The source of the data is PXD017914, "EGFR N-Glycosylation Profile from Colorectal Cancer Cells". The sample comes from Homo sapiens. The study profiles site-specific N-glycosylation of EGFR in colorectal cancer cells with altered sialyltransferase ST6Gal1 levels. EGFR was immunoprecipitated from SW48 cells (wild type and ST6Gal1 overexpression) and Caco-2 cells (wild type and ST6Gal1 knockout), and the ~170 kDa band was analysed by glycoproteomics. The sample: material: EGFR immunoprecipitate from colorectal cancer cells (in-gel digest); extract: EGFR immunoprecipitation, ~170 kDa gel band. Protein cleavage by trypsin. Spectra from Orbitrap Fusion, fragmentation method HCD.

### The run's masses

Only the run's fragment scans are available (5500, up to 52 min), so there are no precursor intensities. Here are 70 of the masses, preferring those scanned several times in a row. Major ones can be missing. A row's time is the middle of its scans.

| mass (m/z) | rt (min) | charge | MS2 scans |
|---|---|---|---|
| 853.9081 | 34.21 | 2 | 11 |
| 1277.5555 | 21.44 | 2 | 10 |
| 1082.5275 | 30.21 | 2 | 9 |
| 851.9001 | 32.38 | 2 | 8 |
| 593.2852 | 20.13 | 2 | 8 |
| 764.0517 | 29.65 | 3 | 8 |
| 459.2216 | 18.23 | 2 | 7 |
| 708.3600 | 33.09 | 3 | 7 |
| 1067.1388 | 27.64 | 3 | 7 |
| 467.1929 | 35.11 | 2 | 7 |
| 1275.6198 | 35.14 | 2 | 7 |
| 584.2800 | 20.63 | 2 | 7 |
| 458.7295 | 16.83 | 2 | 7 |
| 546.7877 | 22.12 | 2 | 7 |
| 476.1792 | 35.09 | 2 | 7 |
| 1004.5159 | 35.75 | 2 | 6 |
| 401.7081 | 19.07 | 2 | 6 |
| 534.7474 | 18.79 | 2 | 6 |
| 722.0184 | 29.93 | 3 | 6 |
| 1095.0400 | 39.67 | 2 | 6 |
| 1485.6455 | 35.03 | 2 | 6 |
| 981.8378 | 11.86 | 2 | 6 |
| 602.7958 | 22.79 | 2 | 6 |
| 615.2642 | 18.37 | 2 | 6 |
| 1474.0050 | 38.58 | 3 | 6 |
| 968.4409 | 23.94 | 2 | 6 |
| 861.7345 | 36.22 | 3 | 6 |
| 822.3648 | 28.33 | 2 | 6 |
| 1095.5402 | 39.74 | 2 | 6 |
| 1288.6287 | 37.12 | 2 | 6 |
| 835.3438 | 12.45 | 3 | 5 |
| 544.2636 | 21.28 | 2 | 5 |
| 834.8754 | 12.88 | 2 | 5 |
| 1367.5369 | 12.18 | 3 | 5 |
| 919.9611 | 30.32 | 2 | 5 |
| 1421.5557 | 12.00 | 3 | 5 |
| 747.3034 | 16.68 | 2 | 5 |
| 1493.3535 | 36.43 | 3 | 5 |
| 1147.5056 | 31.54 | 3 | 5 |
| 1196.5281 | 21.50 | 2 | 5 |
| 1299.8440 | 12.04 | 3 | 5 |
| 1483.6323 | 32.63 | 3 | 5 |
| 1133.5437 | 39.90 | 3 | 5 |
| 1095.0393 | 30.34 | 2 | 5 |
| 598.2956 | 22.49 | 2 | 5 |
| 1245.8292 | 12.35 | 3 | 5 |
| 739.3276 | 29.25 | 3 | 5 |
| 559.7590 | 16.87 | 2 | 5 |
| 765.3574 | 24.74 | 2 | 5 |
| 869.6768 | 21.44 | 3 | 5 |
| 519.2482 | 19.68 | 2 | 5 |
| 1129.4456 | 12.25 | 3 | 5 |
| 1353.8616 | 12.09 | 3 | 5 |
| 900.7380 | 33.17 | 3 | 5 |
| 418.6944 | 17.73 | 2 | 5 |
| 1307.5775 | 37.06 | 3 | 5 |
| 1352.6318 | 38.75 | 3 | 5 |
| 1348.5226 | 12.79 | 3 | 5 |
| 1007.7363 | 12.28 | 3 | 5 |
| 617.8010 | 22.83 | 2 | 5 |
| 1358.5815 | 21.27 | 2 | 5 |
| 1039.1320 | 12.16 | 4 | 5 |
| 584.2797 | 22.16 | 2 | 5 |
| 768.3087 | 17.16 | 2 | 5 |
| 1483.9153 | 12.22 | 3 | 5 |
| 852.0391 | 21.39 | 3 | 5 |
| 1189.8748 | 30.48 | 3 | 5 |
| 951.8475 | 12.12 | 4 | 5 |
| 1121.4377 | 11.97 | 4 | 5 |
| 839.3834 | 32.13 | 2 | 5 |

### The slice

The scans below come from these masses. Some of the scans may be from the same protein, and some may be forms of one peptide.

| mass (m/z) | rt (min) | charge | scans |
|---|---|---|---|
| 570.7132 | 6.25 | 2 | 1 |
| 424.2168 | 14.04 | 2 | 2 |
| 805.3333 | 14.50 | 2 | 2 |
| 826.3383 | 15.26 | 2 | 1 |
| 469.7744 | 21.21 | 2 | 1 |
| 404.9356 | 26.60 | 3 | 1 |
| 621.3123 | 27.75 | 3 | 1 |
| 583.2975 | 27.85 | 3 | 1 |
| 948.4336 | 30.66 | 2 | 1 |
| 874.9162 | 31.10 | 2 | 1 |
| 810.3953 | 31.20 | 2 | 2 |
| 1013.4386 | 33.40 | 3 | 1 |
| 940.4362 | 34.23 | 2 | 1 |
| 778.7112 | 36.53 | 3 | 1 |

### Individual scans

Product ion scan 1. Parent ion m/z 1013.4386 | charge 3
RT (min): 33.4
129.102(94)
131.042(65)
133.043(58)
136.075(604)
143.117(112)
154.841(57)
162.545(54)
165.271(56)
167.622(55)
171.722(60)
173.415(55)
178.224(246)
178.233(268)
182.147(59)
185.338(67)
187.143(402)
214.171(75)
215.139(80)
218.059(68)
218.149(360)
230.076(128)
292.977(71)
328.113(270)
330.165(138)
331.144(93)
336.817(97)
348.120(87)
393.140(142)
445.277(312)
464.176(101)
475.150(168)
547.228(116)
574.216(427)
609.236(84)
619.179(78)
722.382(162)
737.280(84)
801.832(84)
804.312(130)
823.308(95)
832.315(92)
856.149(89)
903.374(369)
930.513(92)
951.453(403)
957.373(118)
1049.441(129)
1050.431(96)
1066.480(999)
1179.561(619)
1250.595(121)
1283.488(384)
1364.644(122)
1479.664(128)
Identified fragments:
* 1066.480 = y9
* 1179.561 = y10
* 136.075 = imm Y
* 574.216 = PDDM[+15.9949]V internal
* 951.453 = y8
* 187.143 = a2
* 1283.488 = b11
* 903.374 = b8
* 218.149 = y2
* 445.277 = y4
* 328.113 = DPD internal
* 475.150 = PDDM[+15.9949] internal
* 722.382 = y6
* 393.140 = YDN internal
* 330.165 = b3
* 804.312 = b7
* 1049.441 = y9-NH3
* 230.076 = DN internal
* 1479.664 = y13
* 1364.644 = y12
* 1250.595 = y11
* 464.176 = YDNA internal
* 129.102 = y1-H2O
* 331.144 = C[+57.0215]GI internal
* 737.280 = PDDM[+15.9949]VY internal
* 215.139 = b2
* 218.059 = C[+57.0215]G internal
* 133.043 = imm C(cam)
Likeliest peptide: TLDPDDM[+15.9949]VYC[+57.0215]GIYDNALDNDNYNLAK - confident, 99%

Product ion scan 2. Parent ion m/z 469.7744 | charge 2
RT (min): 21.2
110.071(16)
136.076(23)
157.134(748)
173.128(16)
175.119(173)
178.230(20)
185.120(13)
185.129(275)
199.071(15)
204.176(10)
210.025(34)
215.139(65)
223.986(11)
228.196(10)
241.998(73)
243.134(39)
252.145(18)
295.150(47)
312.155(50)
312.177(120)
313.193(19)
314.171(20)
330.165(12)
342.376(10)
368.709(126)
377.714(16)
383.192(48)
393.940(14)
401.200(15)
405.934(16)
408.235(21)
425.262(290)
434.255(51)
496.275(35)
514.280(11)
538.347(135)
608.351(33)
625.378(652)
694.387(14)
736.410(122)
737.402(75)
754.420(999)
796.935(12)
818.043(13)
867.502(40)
Identified fragments:
* 754.420 = y6
* 157.134 = a2
* 625.378 = y5
* 425.262 = y3
* 185.129 = b2
* 175.119 = y1
* 538.347 = y4
* 368.709 = y6-H2O++
* 736.410 = y6-H2O
* 312.177 = y2
* 215.139 = LE-CO internal
* 434.255 = y7++
* 312.155 = LES-H2O internal
* 383.192 = b4-H2O
* 295.150 = y2-NH3
* 867.502 = y7
* 243.134 = LE internal
* 496.275 = b5-H2O
* 608.351 = y5-NH3
* 408.235 = y3-NH3
* 314.171 = b3
* 313.193 = y5++
* 110.071 = imm H
* 377.714 = y6++
* 401.200 = b4
* 330.165 = LES internal
Likeliest peptide: ALESILHR - confident, 99%

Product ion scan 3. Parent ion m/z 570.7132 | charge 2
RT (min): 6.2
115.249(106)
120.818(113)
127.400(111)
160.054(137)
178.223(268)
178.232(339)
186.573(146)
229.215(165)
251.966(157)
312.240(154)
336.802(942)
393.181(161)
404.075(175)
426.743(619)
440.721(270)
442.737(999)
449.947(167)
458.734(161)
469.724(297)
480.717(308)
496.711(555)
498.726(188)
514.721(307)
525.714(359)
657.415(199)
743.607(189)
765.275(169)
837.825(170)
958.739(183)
Identified fragments: nothing assigned
Likeliest peptide: unassigned

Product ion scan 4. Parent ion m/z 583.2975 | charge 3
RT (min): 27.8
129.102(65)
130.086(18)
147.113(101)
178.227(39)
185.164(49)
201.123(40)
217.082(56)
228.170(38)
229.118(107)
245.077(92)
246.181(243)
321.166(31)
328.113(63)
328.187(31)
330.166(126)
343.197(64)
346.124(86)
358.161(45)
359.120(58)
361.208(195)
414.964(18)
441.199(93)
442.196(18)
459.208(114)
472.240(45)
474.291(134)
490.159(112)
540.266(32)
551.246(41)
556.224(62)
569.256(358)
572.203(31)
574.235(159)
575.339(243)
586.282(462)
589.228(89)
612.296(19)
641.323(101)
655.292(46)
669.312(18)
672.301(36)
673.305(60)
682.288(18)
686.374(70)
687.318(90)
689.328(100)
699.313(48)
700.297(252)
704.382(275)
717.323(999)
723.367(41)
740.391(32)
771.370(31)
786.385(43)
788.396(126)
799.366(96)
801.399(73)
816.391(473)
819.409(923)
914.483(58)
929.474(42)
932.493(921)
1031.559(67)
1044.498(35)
Identified fragments:
* 717.323 = b6
* 819.409 = y7
* 932.493 = y8
* 816.391 = b7
* 586.282 = b5
* 569.256 = b5-NH3
* 704.382 = y6
* 700.297 = b6-NH3
* 246.181 = y2
* 575.339 = y5
* 361.208 = y3
* 474.291 = y4
* 330.166 = TLD internal
* 788.396 = a7
* 459.208 = IDET internal
* 490.159 = DENM internal
* 229.118 = ID internal
* 147.113 = y1
* 689.328 = a6
* 799.366 = b7-NH3
* 245.077 = DE internal
* 346.124 = DET internal
* 686.374 = y6-H2O
* 1031.559 = y9
* 129.102 = y1-H2O
* 343.197 = b3
* 328.113 = DET-H2O internal
* 914.483 = y8-H2O
* 359.120 = DEN internal
* 217.082 = DE-CO internal
* 699.313 = b6-H2O
* 358.161 = IDE internal
* 472.240 = b4
* 929.474 = b8
* 201.123 = ID-CO internal
* 228.170 = b2
* 1044.498 = b9
* 328.187 = VID internal
* 130.086 = y1-NH3
Likeliest peptide: KVDENMVIDETLDVK - confident, 99%

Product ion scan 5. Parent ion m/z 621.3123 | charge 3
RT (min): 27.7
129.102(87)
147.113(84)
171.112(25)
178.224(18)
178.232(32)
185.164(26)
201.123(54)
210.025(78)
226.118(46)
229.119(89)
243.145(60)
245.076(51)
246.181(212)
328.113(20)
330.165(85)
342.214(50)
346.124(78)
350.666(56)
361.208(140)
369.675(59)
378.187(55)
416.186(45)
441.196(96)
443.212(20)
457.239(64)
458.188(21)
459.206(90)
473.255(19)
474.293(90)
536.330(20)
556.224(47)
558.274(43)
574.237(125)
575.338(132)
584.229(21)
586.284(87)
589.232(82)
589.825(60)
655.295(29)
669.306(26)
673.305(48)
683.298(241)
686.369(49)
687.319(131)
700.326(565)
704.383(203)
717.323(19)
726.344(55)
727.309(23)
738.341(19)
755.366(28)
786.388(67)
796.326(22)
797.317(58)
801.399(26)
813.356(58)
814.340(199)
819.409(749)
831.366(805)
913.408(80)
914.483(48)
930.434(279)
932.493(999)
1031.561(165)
Against scan 4, the neutral mass is about 114.04 Da heavier. Recurring here: scan 4's y2, y3, y4, y5, y6, y7, y8 and y9. Moved by the same mass: that scan's b2 to 342.214 (b3 here), b3 to 457.239 (b4 here), b4 to 586.284 (b5 here), b5 to 700.326 (b6 here), b6 to 831.366 (b7 here).
Identified fragments:
* 932.493 = y8
* 831.366 = b7
* 819.409 = y7
* 700.326 = b6
* 930.434 = b8
* 683.298 = b6-NH3
* 246.181 = y2
* 704.383 = y6
* 814.340 = b7-NH3
* 1031.561 = y9
* 361.208 = y3
* 575.338 = y5
* 474.293 = y4
* 459.206 = IDET internal
* 229.119 = ID internal
* 586.284 = b5
* 129.102 = y1-H2O
* 330.165 = TLD internal
* 147.113 = y1
* 913.408 = b8-NH3
* 346.124 = DET internal
* 457.239 = b4
* 243.145 = b2
* 813.356 = b7-H2O
* 350.666 = b6++
* 201.123 = ID-CO internal
* 245.076 = DE internal
* 342.214 = b3
* 686.369 = y6-H2O
* 914.483 = y8-H2O
* 226.118 = b2-NH3
* 416.186 = b7++
* 801.399 = y7-H2O
* 458.188 = VDEN internal
* 328.113 = DET-H2O internal
Likeliest peptide: NKVDENMVIDETLDVK - confident, 99%

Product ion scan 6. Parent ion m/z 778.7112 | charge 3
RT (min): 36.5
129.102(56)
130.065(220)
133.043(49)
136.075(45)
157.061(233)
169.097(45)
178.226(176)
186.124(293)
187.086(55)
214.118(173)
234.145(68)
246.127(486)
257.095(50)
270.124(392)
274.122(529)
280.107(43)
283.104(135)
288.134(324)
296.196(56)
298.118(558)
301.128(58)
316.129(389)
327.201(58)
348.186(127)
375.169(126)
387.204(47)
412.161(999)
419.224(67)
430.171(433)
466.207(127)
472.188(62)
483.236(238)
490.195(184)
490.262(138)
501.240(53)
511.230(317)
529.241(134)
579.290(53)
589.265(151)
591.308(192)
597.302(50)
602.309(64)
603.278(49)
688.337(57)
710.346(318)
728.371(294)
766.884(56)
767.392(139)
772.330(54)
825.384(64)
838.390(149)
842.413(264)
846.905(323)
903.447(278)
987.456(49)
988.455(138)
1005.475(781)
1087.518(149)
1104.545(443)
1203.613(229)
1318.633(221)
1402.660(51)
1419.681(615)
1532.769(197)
Identified fragments:
* 412.161 = b3-H2O
* 1005.475 = y9
* 1419.681 = y13
* 298.118 = b2-H2O
* 274.122 = IC[+57.0215] internal
* 246.127 = IC[+57.0215]-CO internal
* 1104.545 = y10
* 430.171 = b3
* 316.129 = b2
* 288.134 = a2
* 846.905 = y15++
* 710.346 = y13++
* 511.230 = b4-H2O
* 728.371 = y7
* 186.124 = NV-CO internal
* 903.447 = y16++
* 842.413 = y8
* 1203.613 = y11
* 1318.633 = y12
* 1532.769 = y14
* 591.308 = y6
* 490.195 = C[+57.0215]ITD internal
* 214.118 = NV internal
* 838.390 = y15-NH3++
* 1087.518 = y10-NH3
* 490.262 = y5
* 988.455 = y9-NH3
* 529.241 = b4
* 348.186 = y3
* 375.169 = C[+57.0215]IT internal
* 234.145 = y2
* 419.224 = y4
* 602.309 = y11++
* 825.384 = y8-NH3
* 301.128 = WN internal
* 327.201 = NVI internal
* 766.884 = y14++
* 129.102 = y1-H2O
* 1402.660 = y13-NH3
* 987.456 = y9-H2O
* 133.043 = imm C(cam)
* 387.204 = IC[+57.0215]I internal
* 136.075 = imm Y
Likeliest peptide: EWNVIC[+57.0215]ITDVVYNHTAANSK - confident, 99%

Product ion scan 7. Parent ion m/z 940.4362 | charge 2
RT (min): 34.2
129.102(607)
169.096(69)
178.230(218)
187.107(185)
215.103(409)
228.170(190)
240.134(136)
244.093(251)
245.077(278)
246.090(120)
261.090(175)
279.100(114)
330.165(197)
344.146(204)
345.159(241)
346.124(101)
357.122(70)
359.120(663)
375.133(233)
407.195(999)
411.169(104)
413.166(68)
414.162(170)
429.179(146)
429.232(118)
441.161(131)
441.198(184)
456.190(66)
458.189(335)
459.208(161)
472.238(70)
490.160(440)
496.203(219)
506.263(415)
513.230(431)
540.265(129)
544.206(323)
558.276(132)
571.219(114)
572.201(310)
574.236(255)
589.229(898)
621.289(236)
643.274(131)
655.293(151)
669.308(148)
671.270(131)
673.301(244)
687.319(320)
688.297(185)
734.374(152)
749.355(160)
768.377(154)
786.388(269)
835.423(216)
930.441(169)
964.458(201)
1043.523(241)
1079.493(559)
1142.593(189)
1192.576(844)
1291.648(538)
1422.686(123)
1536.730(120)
Identified fragments:
* 407.195 = y3
* 589.229 = b5
* 1192.576 = y10
* 359.120 = DEN internal
* 1079.493 = y9
* 1291.648 = y11
* 490.160 = DENM internal
* 506.263 = y4
* 215.103 = b2
* 458.189 = b4
* 572.201 = b5-NH3
* 245.077 = DE internal
* 244.093 = EN internal
* 345.159 = NMV internal
* 621.289 = y5
* 375.133 = ENM internal
* 835.423 = y7
* 344.146 = b3
* 964.458 = y8
* 330.165 = TLD internal
* 228.170 = VK internal
* 187.107 = a2
* 688.297 = b6
* 261.090 = y2-H2O
* 459.208 = IDET internal
* 734.374 = y6
* 441.161 = b4-NH3
* 671.270 = b6-NH3
* 1422.686 = y12
* 1536.730 = y13
* 246.090 = NM internal
* 429.232 = TLDV internal
* 571.219 = b5-H2O
* 279.100 = y2
* 346.124 = DET internal
* 357.122 = ENM-H2O internal
* 472.238 = DVKE internal
Likeliest peptide: VDENMVIDETLDVKEM - confident, 99%

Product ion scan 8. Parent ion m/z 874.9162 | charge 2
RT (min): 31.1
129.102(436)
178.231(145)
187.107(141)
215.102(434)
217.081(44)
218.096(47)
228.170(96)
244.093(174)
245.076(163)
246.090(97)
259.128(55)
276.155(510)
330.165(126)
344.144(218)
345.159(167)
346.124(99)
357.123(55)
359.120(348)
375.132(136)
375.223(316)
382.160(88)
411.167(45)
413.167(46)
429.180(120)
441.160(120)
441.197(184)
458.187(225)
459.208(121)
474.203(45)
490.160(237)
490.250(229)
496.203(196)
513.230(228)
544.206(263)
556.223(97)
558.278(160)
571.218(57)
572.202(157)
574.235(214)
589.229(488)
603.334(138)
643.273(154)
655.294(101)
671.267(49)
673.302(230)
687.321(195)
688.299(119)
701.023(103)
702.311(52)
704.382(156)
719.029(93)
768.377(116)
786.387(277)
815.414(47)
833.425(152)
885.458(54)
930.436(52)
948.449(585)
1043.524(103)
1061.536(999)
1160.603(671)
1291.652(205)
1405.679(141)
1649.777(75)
Relative to scan 7, this peptide measures about 131.04 Da lighter. Recurring here: scan 7's b2, b3, b4, b5 and b6. Moved by the same mass: that scan's y3 to 276.155 (y2 here), y4 to 375.223 (y3 here), y5 to 490.250 (y4 here), y6 to 603.334 (y5 here), y7 to 704.382 (y6 here).
Identified fragments:
* 1061.536 = y9
* 1160.603 = y10
* 948.449 = y8
* 276.155 = y2
* 589.229 = b5
* 215.102 = b2
* 359.120 = DEN internal
* 375.223 = y3
* 490.160 = DENM internal
* 490.250 = y4
* 458.187 = b4
* 344.144 = b3
* 1291.652 = y11
* 244.093 = EN internal
* 345.159 = NMV internal
* 245.076 = DE internal
* 572.202 = b5-NH3
* 704.382 = y6
* 833.425 = y7
* 187.107 = a2
* 1405.679 = y12
* 603.334 = y5
* 375.132 = ENM internal
* 330.165 = TLD internal
* 459.208 = IDET internal
* 441.160 = b4-NH3
* 688.299 = b6
* 1043.524 = y9-H2O
* 346.124 = DET internal
* 246.090 = NM internal
* 228.170 = VK internal
* 571.218 = b5-H2O
* 357.123 = ENM-H2O internal
* 259.128 = y2-NH3
* 930.436 = y8-H2O
* 671.267 = b6-NH3
* 218.096 = NM-CO internal
* 815.414 = y7-H2O
* 474.203 = ENMV internal
* 217.081 = DE-CO internal
Likeliest peptide: VDENMVIDETLDVKE - confident, 99%

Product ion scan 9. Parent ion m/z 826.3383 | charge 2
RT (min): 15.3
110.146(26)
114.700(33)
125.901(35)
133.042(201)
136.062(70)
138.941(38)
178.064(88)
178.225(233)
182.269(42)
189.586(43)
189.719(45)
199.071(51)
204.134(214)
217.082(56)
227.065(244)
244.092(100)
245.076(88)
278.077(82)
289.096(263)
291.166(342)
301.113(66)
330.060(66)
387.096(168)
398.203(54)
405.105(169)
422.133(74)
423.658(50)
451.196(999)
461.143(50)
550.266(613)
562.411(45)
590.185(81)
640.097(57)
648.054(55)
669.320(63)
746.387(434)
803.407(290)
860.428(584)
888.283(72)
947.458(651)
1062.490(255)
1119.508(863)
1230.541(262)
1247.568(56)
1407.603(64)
Identified fragments:
* 451.196 = y4
* 1119.508 = y12
* 947.458 = y10
* 550.266 = y5
* 860.428 = y9
* 746.387 = y7
* 291.166 = y3
* 803.407 = y8
* 289.096 = C[+57.0215]Q internal
* 1230.541 = y13-NH3
* 1062.490 = y11
* 227.065 = b2-H2O
* 204.134 = y2
* 133.042 = imm C(cam)
* 405.105 = b3
* 387.096 = b3-H2O
* 245.076 = b2
* 590.185 = b5
* 888.283 = b9-H2O
* 301.113 = QGD internal
* 1407.603 = y14
* 1247.568 = y13
* 217.082 = a2
* 461.143 = C[+57.0215]QGD internal
Likeliest peptide: [+42.0106]-DSC[+57.0215]QGDSGGPVVC[+57.0215]SGK - probable, 85%

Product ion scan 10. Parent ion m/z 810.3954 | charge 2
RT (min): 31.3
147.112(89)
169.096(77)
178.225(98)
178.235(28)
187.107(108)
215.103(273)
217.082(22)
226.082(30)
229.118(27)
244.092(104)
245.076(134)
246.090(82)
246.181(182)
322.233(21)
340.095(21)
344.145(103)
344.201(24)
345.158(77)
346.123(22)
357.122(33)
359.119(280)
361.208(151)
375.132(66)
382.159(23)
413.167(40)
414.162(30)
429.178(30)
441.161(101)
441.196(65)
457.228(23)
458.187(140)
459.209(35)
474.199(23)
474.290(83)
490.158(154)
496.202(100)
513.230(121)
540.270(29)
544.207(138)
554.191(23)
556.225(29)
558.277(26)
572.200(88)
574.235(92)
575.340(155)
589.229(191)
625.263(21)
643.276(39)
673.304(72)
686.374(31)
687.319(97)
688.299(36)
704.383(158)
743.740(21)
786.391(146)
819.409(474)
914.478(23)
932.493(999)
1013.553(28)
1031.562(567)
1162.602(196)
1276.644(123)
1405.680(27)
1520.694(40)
Compared with scan 4, the neutral mass is about 128.09 Da lighter. Shared peaks include scan 4's y2, y3, y4, y5, y6, y7, y8 and y9. Shifted by that mass: that scan's b3 to 215.103 (b2 here), b4 to 344.145 (b3 here), b5 to 458.187 (b4 here), b6 to 589.229 (b5 here), b7 to 688.299 (b6 here).
Identified fragments:
* 932.493 = y8
* 1031.562 = y9
* 819.409 = y7
* 359.119 = DEN internal
* 215.103 = b2
* 1162.602 = y10
* 589.229 = b5
* 246.181 = y2
* 704.383 = y6
* 575.340 = y5
* 490.158 = DENM internal
* 361.208 = y3
* 458.187 = b4
* 245.076 = DE internal
* 1276.644 = y11
* 187.107 = a2
* 244.092 = EN internal
* 344.145 = b3
* 441.161 = b4-NH3
* 147.112 = y1
* 572.200 = b5-NH3
* 474.290 = y4
* 246.090 = NM internal
* 345.158 = NMV internal
* 375.132 = ENM internal
* 688.299 = b6
* 459.209 = IDET internal
* 357.122 = ENM-H2O internal
* 686.374 = y6-H2O
* 226.082 = EN-H2O internal
* 1013.553 = y9-H2O
* 229.118 = ID internal
* 1405.680 = y12
* 344.201 = MVI internal
* 914.478 = y8-H2O
* 474.199 = ENMV internal
* 457.228 = VIDE internal
* 346.123 = DET internal
* 217.082 = DE-CO internal
Likeliest peptide: VDENMVIDETLDVK - confident, 99%

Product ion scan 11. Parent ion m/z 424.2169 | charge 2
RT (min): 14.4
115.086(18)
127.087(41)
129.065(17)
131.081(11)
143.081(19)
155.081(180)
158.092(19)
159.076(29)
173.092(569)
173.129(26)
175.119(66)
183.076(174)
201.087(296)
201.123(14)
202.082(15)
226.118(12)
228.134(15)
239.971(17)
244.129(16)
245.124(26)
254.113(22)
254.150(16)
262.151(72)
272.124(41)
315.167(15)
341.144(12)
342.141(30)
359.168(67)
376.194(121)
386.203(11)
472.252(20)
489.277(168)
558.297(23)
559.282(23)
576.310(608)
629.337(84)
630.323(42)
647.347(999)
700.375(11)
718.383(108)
Identified fragments:
* 647.347 = y6
* 576.310 = y5
* 173.092 = a2
* 201.087 = b2
* 183.076 = b2-H2O
* 489.277 = y4
* 376.194 = y3
* 718.383 = y7
* 629.337 = y6-H2O
* 262.151 = y2
* 359.168 = y3-NH3
* 175.119 = y1
* 630.323 = y6-NH3
* 272.124 = b3
* 159.076 = AS internal
* 245.124 = y2-NH3
* 173.129 = SL-CO internal
* 559.282 = y5-NH3
* 558.297 = y5-H2O
* 254.113 = b3-H2O
* 472.252 = y4-NH3
* 143.081 = AA internal
* 158.092 = y1-NH3
* 115.086 = AA-CO internal
* 244.129 = a3
* 228.134 = LN internal
* 315.167 = SLN internal
* 202.082 = NS internal
* 201.123 = SL internal
* 341.144 = b4-H2O
* 131.081 = AS-CO internal
* 386.203 = ASLN internal
* 700.375 = y7-H2O
Likeliest peptide: [+42.0106]-SAASLNSR - probable, 85%

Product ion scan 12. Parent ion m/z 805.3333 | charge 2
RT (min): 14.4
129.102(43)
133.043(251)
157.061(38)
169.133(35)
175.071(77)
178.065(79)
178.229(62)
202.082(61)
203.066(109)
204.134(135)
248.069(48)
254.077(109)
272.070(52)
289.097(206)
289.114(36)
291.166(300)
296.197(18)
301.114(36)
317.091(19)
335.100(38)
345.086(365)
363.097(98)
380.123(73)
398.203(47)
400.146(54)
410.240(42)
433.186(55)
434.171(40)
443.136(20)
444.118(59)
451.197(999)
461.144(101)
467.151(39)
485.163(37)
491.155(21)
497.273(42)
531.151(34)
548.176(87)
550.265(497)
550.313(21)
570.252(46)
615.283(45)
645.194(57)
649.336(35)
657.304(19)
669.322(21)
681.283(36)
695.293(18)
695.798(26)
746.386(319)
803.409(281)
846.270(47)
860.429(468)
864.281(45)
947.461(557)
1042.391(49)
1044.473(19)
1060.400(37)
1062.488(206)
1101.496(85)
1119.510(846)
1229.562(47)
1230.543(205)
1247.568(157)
Relative to scan 9, this peptide measures about 42.01 Da lighter. The peaks in common include that scan's y5, y7, y8, y9, y10, y11, y12 and y13. Shifted by that mass: scan 9's b2 to 203.066, b3 to 363.097, b5 to 548.176.
Identified fragments:
* 451.197 = y4
* 1119.510 = y12
* 947.461 = y10
* 550.265 = y5
* 860.429 = y9
* 345.086 = b3-H2O
* 746.386 = y7
* 291.166 = y3
* 803.409 = y8
* 133.043 = imm C(cam)
* 1062.488 = y11
* 289.097 = C[+57.0215]Q internal
* 1230.543 = y13-NH3
* 1247.568 = y13
* 204.134 = y2
* 203.066 = b2
* 461.144 = C[+57.0215]QGD internal
* 363.097 = b3
* 548.176 = b5
* 1101.496 = y12-H2O
* 175.071 = a2
* 202.082 = SGG internal
* 645.194 = b6-H2O
* 433.186 = y4-H2O
* 1042.391 = b11-H2O
* 248.069 = SC[+57.0215] internal
* 1229.562 = y13-H2O
* 846.270 = b9-H2O
* 864.281 = b9
* 615.283 = y13-H2O++
* 129.102 = y1-H2O
* 434.171 = y4-NH3
* 335.100 = a3
* 1060.400 = b11
* 301.114 = QGD internal
* 649.336 = y6
* 531.151 = b5-NH3
* 695.798 = y14-H2O++ M+1
* 491.155 = b4
* 1044.473 = y11-H2O
* 296.197 = PVV internal
* 695.293 = y14-H2O++
Likeliest peptide: DSC[+57.0215]QGDSGGPVVC[+57.0215]SGK - confident, 99%

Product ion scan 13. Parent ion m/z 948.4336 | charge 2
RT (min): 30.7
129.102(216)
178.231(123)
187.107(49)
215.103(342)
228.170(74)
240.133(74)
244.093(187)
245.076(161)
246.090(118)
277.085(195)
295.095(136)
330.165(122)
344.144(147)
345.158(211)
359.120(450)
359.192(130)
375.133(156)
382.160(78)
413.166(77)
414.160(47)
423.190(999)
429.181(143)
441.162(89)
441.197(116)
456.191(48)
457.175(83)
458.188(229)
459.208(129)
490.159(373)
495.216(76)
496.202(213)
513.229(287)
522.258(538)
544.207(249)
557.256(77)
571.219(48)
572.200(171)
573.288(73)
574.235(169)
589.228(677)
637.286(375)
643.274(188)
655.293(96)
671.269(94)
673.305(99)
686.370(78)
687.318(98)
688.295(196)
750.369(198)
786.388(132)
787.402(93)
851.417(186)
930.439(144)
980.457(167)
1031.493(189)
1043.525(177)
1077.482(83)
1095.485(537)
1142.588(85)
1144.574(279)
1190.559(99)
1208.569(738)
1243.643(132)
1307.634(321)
Relative to scan 7, this peptide measures about 15.99 Da heavier. Recurring here: that scan's b2, b3, b4, b5 and b6. Moved by the same mass: that scan's y2 to 295.095, y3 to 423.190, y4 to 522.258, y5 to 637.286, y6 to 750.369.
Identified fragments:
* 423.190 = y3
* 1208.569 = y10
* 589.228 = b5
* 522.258 = y4
* 1095.485 = y9
* 359.120 = DEN internal
* 637.286 = y5
* 490.159 = DENM internal
* 215.103 = b2
* 1307.634 = y11
* 1144.574 = y10-CH4SO
* 458.188 = b4
* 345.158 = NMV internal
* 750.369 = y6
* 688.295 = b6
* 277.085 = y2-H2O
* 1031.493 = y9-CH4SO
* 244.093 = EN internal
* 851.417 = y7
* 572.200 = b5-NH3
* 980.457 = y8
* 245.076 = DE internal
* 375.133 = ENM internal
* 344.144 = b3
* 295.095 = y2
* 1243.643 = y11-CH4SO
* 359.192 = y3-CH4SO
* 459.208 = IDET internal
* 330.165 = TLD internal
* 246.090 = NM internal
* 1190.559 = y10-H2O
* 671.269 = b6-NH3
* 441.162 = b4-NH3
* 1077.482 = y9-H2O
* 686.370 = y6-CH4SO
* 228.170 = VK internal
* 573.288 = y5-CH4SO
* 187.107 = a2
* 571.219 = b5-H2O
Likeliest peptide: VDENMVIDETLDVKEM[+15.9949] - confident, 99%

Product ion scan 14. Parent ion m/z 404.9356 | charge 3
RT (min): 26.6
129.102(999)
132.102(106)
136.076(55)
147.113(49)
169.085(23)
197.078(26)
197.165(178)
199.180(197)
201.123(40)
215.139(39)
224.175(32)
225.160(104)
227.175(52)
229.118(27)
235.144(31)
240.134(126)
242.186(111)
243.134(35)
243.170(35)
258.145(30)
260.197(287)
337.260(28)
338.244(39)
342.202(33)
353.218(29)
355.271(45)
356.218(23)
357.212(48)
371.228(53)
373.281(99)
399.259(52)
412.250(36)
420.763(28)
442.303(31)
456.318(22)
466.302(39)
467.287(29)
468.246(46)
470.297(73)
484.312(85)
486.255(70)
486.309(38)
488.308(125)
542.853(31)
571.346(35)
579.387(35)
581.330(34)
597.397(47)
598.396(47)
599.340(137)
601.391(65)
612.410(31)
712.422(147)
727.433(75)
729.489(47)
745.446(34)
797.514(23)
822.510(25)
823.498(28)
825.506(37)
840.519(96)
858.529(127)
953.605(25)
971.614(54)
Identified fragments:
* 129.102 = y1-H2O
* 260.197 = y2
* 199.180 = a2
* 858.529 = y7
* 242.186 = y2-H2O
* 373.281 = y3
* 840.519 = b7
* 484.312 = b4
* 727.433 = b6
* 470.297 = KDLL internal
* 486.255 = EKDL internal
* 601.391 = y5
* 371.228 = LKE internal
* 227.175 = b2
* 399.259 = precursor-NH3+++
* 147.113 = y1
* 357.212 = KDL internal
* 729.489 = y6
* 355.271 = b3
* 466.302 = b4-H2O
* 338.244 = b3-NH3
* 412.250 = b7-NH3++
* 243.170 = y2-NH3
* 342.202 = DLL internal
* 612.410 = b5
* 467.287 = b4-NH3
* 353.218 = LKE-H2O internal
* 420.763 = b7++
* 823.498 = b7-NH3
* 337.260 = b3-H2O
* 822.510 = b7-H2O
* 953.605 = b8
* 456.318 = a4
Likeliest peptide: LLKEKDLLIK - confident, 99%

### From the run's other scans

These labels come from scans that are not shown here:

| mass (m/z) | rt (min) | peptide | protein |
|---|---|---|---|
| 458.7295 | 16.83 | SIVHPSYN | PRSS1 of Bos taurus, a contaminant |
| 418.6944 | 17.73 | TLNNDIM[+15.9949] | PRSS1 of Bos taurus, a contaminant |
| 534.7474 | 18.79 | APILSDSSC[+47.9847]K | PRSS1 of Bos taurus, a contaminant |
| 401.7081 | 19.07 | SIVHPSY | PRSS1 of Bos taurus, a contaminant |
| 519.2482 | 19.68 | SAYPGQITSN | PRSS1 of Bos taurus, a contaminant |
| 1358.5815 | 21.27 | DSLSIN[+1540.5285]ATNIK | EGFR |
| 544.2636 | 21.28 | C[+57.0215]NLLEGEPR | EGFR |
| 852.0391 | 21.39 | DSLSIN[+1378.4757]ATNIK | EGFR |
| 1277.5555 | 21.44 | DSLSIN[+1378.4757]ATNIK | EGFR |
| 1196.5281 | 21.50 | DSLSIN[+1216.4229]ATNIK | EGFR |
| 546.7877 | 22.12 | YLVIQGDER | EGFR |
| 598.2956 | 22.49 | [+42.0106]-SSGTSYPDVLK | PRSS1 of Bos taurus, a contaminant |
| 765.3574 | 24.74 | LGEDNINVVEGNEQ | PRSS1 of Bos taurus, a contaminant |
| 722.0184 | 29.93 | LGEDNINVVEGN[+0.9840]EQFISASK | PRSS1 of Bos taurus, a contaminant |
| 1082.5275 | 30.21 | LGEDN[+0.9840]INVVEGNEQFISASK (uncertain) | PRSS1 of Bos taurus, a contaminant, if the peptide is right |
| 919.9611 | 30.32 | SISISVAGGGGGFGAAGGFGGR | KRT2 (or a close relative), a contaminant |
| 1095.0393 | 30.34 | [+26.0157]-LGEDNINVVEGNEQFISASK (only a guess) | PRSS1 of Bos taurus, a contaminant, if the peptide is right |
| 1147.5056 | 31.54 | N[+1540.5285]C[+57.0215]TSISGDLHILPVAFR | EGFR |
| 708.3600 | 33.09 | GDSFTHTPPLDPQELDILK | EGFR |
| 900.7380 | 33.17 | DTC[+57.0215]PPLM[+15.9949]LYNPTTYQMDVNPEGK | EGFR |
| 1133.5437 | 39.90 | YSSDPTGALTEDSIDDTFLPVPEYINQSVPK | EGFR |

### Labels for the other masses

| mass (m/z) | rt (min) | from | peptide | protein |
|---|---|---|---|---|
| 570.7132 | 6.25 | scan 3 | not assigned | - |
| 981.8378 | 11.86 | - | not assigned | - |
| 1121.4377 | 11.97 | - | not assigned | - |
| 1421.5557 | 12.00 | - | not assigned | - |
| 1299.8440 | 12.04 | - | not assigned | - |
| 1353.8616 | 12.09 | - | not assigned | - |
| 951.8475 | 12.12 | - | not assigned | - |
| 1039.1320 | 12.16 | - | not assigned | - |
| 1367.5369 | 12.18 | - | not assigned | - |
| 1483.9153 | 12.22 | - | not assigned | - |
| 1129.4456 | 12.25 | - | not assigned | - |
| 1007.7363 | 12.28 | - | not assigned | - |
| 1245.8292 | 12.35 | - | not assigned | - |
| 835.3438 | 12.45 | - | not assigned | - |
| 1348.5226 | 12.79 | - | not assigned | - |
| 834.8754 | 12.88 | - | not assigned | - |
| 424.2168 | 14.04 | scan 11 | [+42.0106]-SAASLNSR | PRSS1 of Bos taurus, a contaminant |
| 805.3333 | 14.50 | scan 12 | DSC[+57.0215]QGDSGGPVVC[+57.0215]SGK | PRSS1 of Bos taurus, a contaminant |
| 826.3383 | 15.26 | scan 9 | [+42.0106]-DSC[+57.0215]QGDSGGPVVC[+57.0215]SGK | PRSS1 of Bos taurus, a contaminant |
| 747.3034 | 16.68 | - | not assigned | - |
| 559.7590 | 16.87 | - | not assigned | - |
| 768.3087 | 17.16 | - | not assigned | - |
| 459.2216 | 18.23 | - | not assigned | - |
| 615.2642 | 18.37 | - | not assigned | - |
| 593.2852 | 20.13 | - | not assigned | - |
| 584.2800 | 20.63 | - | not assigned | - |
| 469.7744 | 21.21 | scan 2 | ALESILHR | EGFR |
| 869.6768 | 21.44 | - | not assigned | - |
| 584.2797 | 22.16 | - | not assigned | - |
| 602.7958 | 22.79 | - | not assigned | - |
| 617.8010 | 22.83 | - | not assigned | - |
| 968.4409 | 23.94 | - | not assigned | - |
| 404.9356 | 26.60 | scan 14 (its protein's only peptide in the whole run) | LLKEKDLLIK | TRIP11 (rests on one peptide) |
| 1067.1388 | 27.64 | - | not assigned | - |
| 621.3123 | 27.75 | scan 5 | NKVDENMVIDETLDVK | APLP2 |
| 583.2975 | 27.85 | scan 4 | KVDENMVIDETLDVK | APLP2 |
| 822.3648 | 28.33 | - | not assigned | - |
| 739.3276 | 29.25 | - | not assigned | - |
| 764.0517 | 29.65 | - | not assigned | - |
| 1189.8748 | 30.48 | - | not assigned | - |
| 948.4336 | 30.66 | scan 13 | VDENMVIDETLDVKEM[+15.9949] | APLP2 |
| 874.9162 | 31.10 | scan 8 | VDENMVIDETLDVKE | APLP2 |
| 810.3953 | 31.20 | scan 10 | VDENMVIDETLDVK | APLP2 |
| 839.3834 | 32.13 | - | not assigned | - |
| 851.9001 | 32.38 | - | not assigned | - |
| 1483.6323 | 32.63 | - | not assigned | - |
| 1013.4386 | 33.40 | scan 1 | TLDPDDM[+15.9949]VYC[+57.0215]GIYDNALDNDNYNLAK | AGL |
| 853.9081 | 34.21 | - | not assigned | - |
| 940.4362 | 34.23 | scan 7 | VDENMVIDETLDVKEM | APLP2 |
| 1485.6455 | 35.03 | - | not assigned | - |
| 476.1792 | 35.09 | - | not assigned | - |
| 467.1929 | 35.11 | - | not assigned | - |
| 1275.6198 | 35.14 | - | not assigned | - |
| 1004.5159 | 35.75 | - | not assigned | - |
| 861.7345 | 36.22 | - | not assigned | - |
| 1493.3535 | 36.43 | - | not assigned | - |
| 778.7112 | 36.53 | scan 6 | EWNVIC[+57.0215]ITDVVYNHTAANSK | AGL |
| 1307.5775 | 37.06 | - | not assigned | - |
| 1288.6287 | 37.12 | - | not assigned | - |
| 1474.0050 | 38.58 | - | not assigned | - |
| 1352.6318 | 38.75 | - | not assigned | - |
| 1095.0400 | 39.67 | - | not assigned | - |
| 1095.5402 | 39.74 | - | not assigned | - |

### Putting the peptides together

- Scans 1 and 6: 2 peptides of Glycogen debranching enzyme (AGL, P35573). These scans cover residues 207-226 and 1416-1441 of its 1532 residues.
- Scans 4, 5, 7, 8, 10 and 13: 5 peptides of Amyloid beta precursor like protein 2 (APLP2, Q06481). These scans cover residues 647-664 of its 763 residues.
- Scans 9, 11 and 12: 2 peptides of Serine protease 1 (PRSS1, P00760, Bos taurus), a common contaminant. These scans cover residues 115-122 and 194-209 of its 246 residues.